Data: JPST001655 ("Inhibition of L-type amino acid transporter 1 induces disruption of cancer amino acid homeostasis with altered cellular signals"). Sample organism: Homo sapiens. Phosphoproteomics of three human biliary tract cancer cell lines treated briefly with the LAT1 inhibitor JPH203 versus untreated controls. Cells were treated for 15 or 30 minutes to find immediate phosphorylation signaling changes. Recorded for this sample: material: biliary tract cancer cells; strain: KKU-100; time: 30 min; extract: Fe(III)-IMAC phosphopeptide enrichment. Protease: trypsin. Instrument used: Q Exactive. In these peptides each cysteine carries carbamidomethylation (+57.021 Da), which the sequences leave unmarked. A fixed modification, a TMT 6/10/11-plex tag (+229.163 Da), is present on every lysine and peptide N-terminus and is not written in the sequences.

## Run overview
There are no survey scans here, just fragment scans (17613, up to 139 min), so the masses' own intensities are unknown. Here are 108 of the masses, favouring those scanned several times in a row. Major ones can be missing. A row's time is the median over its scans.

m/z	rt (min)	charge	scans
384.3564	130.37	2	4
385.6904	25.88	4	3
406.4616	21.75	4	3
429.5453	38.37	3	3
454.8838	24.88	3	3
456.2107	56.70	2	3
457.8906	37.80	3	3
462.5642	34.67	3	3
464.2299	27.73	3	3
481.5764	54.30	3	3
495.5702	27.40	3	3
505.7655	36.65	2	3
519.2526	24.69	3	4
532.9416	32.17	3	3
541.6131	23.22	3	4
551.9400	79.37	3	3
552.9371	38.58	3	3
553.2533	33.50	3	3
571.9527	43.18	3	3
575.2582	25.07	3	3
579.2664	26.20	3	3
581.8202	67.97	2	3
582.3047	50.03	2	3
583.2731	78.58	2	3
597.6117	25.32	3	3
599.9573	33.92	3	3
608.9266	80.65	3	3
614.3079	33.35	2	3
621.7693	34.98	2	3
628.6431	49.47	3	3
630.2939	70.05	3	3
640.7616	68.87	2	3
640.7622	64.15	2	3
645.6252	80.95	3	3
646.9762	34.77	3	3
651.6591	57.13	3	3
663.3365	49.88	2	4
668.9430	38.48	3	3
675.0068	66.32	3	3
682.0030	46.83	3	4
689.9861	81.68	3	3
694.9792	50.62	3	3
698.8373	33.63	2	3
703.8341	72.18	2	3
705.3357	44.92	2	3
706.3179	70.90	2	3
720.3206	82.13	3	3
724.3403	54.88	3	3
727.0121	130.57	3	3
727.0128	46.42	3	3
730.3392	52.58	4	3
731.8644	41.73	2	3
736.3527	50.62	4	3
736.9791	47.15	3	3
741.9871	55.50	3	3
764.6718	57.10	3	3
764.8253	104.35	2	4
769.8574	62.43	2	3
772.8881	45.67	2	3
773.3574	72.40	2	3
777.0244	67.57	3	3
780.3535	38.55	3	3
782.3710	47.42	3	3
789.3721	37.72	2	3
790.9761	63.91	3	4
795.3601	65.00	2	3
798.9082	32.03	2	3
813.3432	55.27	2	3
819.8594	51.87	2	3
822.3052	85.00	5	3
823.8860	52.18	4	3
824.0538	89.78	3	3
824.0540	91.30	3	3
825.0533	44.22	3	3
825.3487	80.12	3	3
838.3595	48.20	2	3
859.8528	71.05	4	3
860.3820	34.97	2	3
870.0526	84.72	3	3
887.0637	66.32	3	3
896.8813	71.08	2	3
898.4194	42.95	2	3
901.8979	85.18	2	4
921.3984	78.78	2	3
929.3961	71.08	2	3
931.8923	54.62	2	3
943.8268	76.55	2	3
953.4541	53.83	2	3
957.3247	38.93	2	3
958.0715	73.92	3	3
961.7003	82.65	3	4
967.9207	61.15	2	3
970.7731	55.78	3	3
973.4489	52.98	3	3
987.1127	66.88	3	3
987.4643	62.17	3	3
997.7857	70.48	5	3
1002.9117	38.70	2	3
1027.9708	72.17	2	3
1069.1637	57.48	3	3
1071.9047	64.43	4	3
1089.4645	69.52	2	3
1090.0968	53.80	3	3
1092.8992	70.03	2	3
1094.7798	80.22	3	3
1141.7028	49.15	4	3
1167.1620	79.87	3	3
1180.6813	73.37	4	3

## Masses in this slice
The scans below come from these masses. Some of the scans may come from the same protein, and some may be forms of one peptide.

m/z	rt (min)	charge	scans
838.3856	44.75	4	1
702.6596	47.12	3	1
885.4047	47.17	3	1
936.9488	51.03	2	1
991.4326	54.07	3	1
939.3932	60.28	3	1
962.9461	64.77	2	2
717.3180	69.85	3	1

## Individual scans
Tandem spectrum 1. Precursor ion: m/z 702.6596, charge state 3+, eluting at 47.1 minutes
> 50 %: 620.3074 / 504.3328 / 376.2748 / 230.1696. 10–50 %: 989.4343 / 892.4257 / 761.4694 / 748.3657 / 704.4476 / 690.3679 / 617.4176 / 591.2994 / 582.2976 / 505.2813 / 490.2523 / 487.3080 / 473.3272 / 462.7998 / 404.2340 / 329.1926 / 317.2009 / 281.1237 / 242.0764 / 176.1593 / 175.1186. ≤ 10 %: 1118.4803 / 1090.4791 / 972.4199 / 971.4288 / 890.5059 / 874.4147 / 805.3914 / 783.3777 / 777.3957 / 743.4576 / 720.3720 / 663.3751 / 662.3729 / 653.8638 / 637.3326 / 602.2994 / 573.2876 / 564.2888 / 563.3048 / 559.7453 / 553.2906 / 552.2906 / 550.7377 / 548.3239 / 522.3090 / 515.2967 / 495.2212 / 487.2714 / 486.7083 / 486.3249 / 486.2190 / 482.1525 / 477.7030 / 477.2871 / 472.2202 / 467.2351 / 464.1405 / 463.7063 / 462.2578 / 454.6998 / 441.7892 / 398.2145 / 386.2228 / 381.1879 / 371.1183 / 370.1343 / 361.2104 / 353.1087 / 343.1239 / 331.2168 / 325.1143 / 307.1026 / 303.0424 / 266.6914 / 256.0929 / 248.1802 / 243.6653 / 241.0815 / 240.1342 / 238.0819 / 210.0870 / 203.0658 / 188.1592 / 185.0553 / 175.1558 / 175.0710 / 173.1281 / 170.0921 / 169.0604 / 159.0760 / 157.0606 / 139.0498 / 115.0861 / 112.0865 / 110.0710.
Proposed peptide: SSTDQGS(ph)DEEGSLQK
Confidence: 0.99
Source protein: General transcription factor 3C polypeptide 1 (GTF3C1, Q12789)
Ions assigned: y1 376.27, y2 504.33, y3 617.42, y4 704.45, y5 761.47, y6 890.51, b1 317.20, b2 404.23, b3 505.28, b4 620.31, b5 748.37, b6 805.39, y2-H2O 486.32, y2-NH3 487.31, y5-H2O 743.46, b2-H2O 386.22, b3-H2O 487.27, b4-H2O 602.30, b7-H3PO4 874.41, b8-H3PO4 989.43, b9-H3PO4 1118.48, a3 477.29, a5 720.37, a6 777.40, tag ion 230.17

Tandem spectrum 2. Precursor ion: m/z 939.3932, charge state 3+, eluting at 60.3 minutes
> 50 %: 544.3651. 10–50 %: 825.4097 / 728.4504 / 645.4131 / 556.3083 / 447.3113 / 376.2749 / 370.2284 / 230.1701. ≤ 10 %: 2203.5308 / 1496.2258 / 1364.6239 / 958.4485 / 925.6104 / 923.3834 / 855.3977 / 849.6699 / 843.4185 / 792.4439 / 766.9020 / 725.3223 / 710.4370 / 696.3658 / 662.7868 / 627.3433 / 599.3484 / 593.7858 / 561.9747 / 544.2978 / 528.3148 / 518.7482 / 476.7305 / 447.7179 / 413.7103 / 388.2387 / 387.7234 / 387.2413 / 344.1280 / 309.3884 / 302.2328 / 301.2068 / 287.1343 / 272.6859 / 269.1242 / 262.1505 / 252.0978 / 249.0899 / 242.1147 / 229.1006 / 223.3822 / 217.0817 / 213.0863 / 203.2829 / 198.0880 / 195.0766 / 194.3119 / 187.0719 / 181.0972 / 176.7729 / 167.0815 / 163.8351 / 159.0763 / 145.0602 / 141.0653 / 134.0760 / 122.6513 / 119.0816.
Proposed peptide: AS(ph)WASENGET(ph)DAEGTQM(ox)TPAK at M+1
Confidence: 0.40
Alternatives: AS(ph)WASENGETDAEGT(ph)QM(ox)TPAK at M+1 (0.35); ASWAS(ph)EN(deam)GET(ph)DAEGTQM(ox)TPAK (0.05)
Source protein: General transcription factor 3C polypeptide 1 (GTF3C1, Q12789)
Ions assigned (first sequence): y1 376.27, y2 447.31, y3 544.37, y3++ 272.69, y4 645.41, y5 792.44, b1 301.21, b4 725.32, y5-CH4SO 728.45, y5-H2O++ 387.72, b2-H3PO4 370.23, b3-H3PO4 556.31, b4-H3PO4 627.34, b6-H3PO4 843.42, b6-H2O 923.38, int(AS-H2O) 141.07, int(AS) 159.08, int(GE) 187.07, int(SE) 217.08, int(M(ox)T) 249.09, int(GTQ-H2O) 269.12, int(GTQ) 287.13, tag ion 230.17

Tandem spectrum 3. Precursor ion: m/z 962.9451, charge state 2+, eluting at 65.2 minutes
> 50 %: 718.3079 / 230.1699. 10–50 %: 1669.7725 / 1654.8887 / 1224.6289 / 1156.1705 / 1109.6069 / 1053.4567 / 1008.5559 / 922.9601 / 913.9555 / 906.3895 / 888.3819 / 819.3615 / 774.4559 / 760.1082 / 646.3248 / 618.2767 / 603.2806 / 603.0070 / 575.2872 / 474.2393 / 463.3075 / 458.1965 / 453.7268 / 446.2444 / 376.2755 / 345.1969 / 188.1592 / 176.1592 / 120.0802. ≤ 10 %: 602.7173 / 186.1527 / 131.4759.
Proposed peptide: DEEDTSFES(ph)LSK
Confidence: 0.98
Source protein: TRAF family member-associated NF-kappa-B activator (TANK, Q92844)
Ions assigned: y1 376.28, y2 463.31, b1 345.20, b2 474.24, b3 603.28, b4 718.31, b5 819.36, b6 906.39, b7 1053.46, y5-H3PO4 774.46, y7-H3PO4 1008.56, y8-H3PO4 1109.61, y9-H3PO4 1224.63, b6-H2O 888.38, a2 446.24, a3 575.29, parent-H3PO4++ 913.96, imm F 120.08, tag ion 230.17

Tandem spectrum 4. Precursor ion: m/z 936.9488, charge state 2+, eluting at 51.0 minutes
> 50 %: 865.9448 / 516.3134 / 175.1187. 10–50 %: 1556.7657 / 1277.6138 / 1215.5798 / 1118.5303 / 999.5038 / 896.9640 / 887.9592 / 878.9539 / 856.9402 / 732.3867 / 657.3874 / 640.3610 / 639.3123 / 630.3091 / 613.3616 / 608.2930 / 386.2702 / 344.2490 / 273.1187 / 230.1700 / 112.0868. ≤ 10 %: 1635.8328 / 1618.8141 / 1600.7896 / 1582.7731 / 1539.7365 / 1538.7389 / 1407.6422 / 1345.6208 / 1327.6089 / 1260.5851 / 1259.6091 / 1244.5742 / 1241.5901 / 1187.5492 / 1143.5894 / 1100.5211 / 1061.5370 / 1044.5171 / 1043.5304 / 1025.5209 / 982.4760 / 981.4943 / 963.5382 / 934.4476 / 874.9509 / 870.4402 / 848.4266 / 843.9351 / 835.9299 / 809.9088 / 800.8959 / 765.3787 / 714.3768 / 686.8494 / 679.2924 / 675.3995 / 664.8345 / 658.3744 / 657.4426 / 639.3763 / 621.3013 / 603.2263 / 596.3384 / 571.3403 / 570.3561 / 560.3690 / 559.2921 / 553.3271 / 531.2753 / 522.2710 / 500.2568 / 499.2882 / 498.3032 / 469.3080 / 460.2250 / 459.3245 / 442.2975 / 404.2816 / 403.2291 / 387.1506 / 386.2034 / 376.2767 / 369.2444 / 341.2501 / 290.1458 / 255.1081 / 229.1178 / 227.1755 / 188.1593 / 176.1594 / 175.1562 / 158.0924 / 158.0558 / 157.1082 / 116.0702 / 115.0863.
Proposed peptide: RTTS(ph)PSSDTDLLDR
Confidence: 0.60
Alternatives: RTTSPS(ph)SDTDLLDR (0.30)
Source protein: PHD finger protein 12 (PHF12, Q96QT6)
Ions assigned (first sequence): y1 175.12, y2 290.15, y3 403.23, y4 516.31, y6 732.39, y8 934.45, y10 1118.53, b1 386.27, b10++ 679.29, y1-H2O 157.11, y1-NH3 158.09, y2-NH3 273.12, y3-NH3 386.20, y4-H2O 498.30, y4-NH3 499.29, y6-H2O 714.38, y10-H2O 1100.52, y11-H3PO4 1187.55, b2-H2O 469.31, b3-H2O 570.36, b3-NH3 571.34, b4-H3PO4 657.39, b8-H3PO4 1043.53, b8-H3PO4++ 522.27, b10-H3PO4 1259.61, b10-H3PO4++ 630.31, b11-H3PO4++ 686.85, b13-H3PO4 1600.79, b13-H3PO4++ 800.90, a2 459.32, a3 560.37, parent-H3PO4++ 887.96, int(LL) 227.18, int(DL) 229.12, int(PSSD) 387.15, int(PSSDTD) 603.23, imm R-NH3 112.09, tag ion 230.17

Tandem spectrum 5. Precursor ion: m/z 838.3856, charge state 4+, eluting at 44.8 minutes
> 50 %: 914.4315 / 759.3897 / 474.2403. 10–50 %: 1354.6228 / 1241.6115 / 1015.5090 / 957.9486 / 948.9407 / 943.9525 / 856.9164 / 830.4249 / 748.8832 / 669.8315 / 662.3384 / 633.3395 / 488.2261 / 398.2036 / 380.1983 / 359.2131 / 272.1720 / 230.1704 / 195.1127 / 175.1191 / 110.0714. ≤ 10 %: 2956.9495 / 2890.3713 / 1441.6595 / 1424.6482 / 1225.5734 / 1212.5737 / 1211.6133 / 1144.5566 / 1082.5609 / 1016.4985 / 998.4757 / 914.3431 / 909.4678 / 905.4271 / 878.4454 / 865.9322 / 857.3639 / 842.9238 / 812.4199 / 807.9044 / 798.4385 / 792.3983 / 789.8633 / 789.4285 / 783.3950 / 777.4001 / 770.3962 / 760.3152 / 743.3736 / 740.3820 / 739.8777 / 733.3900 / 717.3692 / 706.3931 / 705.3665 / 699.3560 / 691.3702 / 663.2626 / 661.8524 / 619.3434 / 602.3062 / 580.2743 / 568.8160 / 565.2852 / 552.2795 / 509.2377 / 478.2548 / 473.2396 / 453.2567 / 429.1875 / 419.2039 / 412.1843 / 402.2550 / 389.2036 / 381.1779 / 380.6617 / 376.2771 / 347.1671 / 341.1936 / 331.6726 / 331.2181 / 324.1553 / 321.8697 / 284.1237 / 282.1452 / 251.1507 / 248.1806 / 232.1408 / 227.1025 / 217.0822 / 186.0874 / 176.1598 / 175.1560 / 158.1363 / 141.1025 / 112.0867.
Proposed peptide: EDPQARPLEGSSSEDSPPEGQAPPSHS(ph)PR
Confidence: 0.99
Source protein: General transcription factor 3C polypeptide 1 (GTF3C1, Q12789)
Ions assigned: y1 175.12, y2 272.17, y5 663.26, y6 760.32, y6++ 380.66, y7 857.36, y7++ 429.19, b1 359.21, b2 474.24, b4 699.36, b5 770.40, b8++ 568.82, b9++ 633.34, b10++ 661.85, b11++ 705.37, b12++ 748.88, b13++ 792.40, b14++ 856.92, b15++ 914.43, b16++ 957.95, y3-H3PO4 341.19, y4-H3PO4 478.25, y5-H3PO4 565.29, y6-H3PO4 662.34, y6-H3PO4++ 331.67, y7-H3PO4 759.39, y7-H3PO4++ 380.20, y8-H3PO4 830.42, y10-H3PO4 1015.51, y11-H3PO4 1144.56, y12-H3PO4 1241.61, y13-H3PO4++ 669.83, b6-NH3 909.47, b12-H2O++ 739.88, b13-H2O++ 783.40, b15-H2O++ 905.43, b16-H2O++ 948.94, a1 331.22, int(GQ) 186.09, int(PP) 195.11, int(SE) 217.08, int(PE) 227.10, int(SPP) 282.15, int(PEG) 284.12, int(PPE) 324.16, int(PPEG) 381.18, int(DPQA) 412.18, int(PPSH) 419.20, int(PQAR) 453.26, int(PPEGQ) 509.24, int(PPEGQA) 580.27, imm H 110.07, imm R-NH3 112.09, tag ion 230.17

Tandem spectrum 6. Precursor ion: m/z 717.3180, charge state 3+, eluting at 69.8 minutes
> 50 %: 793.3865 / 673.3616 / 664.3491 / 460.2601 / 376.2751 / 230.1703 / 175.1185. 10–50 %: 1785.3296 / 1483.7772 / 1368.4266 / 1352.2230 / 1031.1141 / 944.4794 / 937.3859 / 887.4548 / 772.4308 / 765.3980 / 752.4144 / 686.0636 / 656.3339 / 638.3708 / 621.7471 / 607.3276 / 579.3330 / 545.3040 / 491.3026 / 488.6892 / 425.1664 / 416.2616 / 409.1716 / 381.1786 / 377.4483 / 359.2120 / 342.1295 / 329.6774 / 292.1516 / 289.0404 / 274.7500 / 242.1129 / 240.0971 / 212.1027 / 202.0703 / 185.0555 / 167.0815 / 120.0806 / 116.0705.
Proposed peptide: ETFGEMS(ph)DGDVQEQLR
Confidence: 0.99
Source protein: Matrix-remodeling-associated protein 7 (MXRA7, P84157)
Ions assigned: y1 175.12, y3 416.26, y4 545.30, y5 673.36, y6 772.43, y7 887.45, y8 944.48, b1 359.21, b2 460.26, b3 607.33, b4 664.35, b5 793.39, y5-NH3 656.33, a3 579.33, a5 765.40, imm F 120.08, tag ion 230.17

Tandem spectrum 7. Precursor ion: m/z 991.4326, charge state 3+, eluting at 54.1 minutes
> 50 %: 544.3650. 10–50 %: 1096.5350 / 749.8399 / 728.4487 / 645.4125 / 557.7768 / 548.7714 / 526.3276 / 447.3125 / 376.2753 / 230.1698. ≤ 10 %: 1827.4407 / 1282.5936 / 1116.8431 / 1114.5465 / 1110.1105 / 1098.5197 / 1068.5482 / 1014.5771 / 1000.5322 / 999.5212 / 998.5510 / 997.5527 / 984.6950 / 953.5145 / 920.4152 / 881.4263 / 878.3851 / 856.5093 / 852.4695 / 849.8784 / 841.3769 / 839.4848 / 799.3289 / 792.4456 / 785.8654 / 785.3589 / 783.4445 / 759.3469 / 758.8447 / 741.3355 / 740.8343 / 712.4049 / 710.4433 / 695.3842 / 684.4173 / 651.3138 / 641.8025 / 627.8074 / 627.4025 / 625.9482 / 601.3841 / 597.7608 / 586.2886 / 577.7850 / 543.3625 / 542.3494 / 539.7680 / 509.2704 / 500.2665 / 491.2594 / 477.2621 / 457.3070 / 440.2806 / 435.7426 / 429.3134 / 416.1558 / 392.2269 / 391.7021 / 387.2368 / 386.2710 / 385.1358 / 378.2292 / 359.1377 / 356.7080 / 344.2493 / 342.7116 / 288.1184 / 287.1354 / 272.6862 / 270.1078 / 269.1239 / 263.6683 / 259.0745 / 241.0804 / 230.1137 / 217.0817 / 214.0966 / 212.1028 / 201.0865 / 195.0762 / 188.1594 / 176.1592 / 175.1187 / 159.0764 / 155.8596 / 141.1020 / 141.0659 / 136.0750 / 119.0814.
Proposed peptide: RAS(ph)WASEN(deam)GETDAEGT(ph)QM(ox)TPAK
Confidence: 0.90
Source protein: General transcription factor 3C polypeptide 1 (GTF3C1, Q12789)
Ions assigned: y1 376.28, y2 447.31, y3 544.37, y3++ 272.69, y4 645.41, y5 792.45, b1 386.27, b2 457.31, b5 881.43, y4-H2O 627.40, y5-CH4SO 728.45, y6-CH4SO 856.51, b2-NH3 440.28, b3-H3PO4 526.33, b3-H3PO4++ 263.67, b4-H3PO4 712.40, b4-H3PO4++ 356.71, b5-H3PO4 783.44, b5-H3PO4++ 392.23, b6-H3PO4++ 435.74, b7-H3PO4 999.52, b7-H3PO4++ 500.27, b8-H3PO4 1114.55, b8-H3PO4++ 557.78, b8-H2O++ 597.76, b9-H3PO4++ 586.29, b12-H3PO4++ 758.84, b12-NH3++ 799.33, a2 429.31, int(AS-H2O) 141.07, int(AS) 159.08, int(AE) 201.09, int(SE) 217.08, int(ASE-H2O) 270.11, int(ASE) 288.12, tag ion 230.17, b12-H3PO4++ iso1 759.35, b7-H3PO4 iso1 1000.53

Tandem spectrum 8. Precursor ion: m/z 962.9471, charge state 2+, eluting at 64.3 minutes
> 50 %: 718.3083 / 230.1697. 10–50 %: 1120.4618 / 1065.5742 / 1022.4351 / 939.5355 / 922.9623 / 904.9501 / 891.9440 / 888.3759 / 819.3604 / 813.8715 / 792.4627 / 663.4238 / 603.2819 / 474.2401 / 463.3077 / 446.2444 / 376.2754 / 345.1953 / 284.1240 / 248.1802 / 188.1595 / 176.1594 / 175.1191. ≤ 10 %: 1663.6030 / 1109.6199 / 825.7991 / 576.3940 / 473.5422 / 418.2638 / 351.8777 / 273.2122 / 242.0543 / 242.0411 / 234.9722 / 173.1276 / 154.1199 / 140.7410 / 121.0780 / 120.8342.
The same precursor as scan 3. A modification may sit on another residue here, which would move the fragments between the two sites. Shared peaks include scan 3's b1, b2, b3, b4, b5, y1 and y2.
Proposed peptide: DEEDTS(ph)FESLSK
Confidence: 0.98
Source protein: TRAF family member-associated NF-kappa-B activator (TANK, Q92844)
Ions assigned: y1 376.28, y2 463.31, y3 576.39, y4 663.42, y5 792.46, y6 939.54, b1 345.20, b2 474.24, b3 603.28, b4 718.31, b5 819.36, b6-H3PO4 888.38, a2 446.24, tag ion 230.17

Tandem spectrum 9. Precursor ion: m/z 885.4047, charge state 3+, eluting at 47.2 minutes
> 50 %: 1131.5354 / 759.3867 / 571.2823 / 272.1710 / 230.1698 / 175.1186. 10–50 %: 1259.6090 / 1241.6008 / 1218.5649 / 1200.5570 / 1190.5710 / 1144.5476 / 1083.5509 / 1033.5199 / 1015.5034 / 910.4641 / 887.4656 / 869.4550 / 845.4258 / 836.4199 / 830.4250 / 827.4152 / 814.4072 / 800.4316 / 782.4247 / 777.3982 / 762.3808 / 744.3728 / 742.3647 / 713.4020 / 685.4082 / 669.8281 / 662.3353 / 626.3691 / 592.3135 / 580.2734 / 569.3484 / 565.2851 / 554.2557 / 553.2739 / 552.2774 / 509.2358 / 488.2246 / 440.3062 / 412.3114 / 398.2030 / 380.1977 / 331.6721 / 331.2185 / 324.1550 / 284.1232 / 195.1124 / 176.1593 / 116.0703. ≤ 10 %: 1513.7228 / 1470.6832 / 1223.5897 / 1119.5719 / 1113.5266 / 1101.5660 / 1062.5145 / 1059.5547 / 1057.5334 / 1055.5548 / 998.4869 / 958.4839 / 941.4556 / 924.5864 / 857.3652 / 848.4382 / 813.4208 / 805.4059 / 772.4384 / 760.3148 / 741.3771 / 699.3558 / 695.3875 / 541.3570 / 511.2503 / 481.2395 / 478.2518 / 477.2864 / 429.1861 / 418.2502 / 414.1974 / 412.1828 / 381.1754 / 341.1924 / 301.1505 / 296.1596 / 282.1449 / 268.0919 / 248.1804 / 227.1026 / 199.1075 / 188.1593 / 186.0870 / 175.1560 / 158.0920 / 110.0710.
Compared with scan 5, this peptide measures about 696.32 Da lighter. Recurring here: scan 5's y1, y2, y6, y7 and y7++.
Proposed peptide: PLEGSSSEDSPPEGQAPPSHS(ph)PR
Confidence: 0.99
Source protein: General transcription factor 3C polypeptide 1 (GTF3C1, Q12789)
Ions assigned: y1 175.12, y2 272.17, y6 760.31, y7 857.37, y7++ 429.19, b2 440.31, b3 569.35, b4 626.37, b5 713.40, b6 800.43, b7 887.47, b9 1131.54, b10 1218.56, y1-NH3 158.09, y3-H3PO4 341.19, y4-H3PO4 478.25, y5-H3PO4 565.29, y6-H3PO4 662.34, y6-H3PO4++ 331.67, y7-H3PO4 759.39, y7-H3PO4++ 380.20, y8-H3PO4 830.43, y9-H3PO4 958.48, y10-H3PO4 1015.50, y11-H3PO4 1144.55, y12-H3PO4 1241.60, y13-H3PO4++ 669.83, b5-H2O 695.39, b6-H2O 782.42, b7-H2O 869.46, b9-H2O 1113.53, b10-H2O 1200.56, a2 412.31, a3 541.36, a5 685.41, a6 772.44, a10 1190.57, int(GQ) 186.09, int(PP) 195.11, int(PE-CO) 199.11, int(PE) 227.10, int(SPP) 282.14, int(PEG) 284.12, int(PPE) 324.16, int(PPEG) 381.18, int(PEGQ) 412.18, int(PPEGQ) 509.24, int(PPEGQA) 580.27, imm H 110.07, tag ion 230.17

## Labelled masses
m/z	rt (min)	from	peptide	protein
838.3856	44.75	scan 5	EDPQARPLEGSSSEDSPPEGQAPPSHS(ph)PR	GTF3C1
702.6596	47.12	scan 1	SSTDQGS(ph)DEEGSLQK	GTF3C1
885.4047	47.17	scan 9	PLEGSSSEDSPPEGQAPPSHS(ph)PR	GTF3C1
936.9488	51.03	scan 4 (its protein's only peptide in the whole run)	RTTS(ph)PSSDTDLLDR (site uncertain)	PHF12 (rests on one peptide)
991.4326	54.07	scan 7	RAS(ph)WASEN(deam)GETDAEGT(ph)QM(ox)TPAK	GTF3C1
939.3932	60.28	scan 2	AS(ph)WASENGET(ph)DAEGTQM(ox)TPAK at M+1 (modification uncertain)	GTF3C1
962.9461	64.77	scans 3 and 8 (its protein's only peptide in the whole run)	DEEDTS(ph)FESLSK	TANK (rests on one peptide)
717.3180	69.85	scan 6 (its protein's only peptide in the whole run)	ETFGEMS(ph)DGDVQEQLR	MXRA7 (rests on one peptide)

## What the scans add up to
- Scans 1, 2, 5, 7 and 9: 5 peptides of General transcription factor 3C polypeptide 1 (GTF3C1, Q12789). These scans cover residues 1062-1076, 1830-1858 and 1863-1884 of its 2109 residues.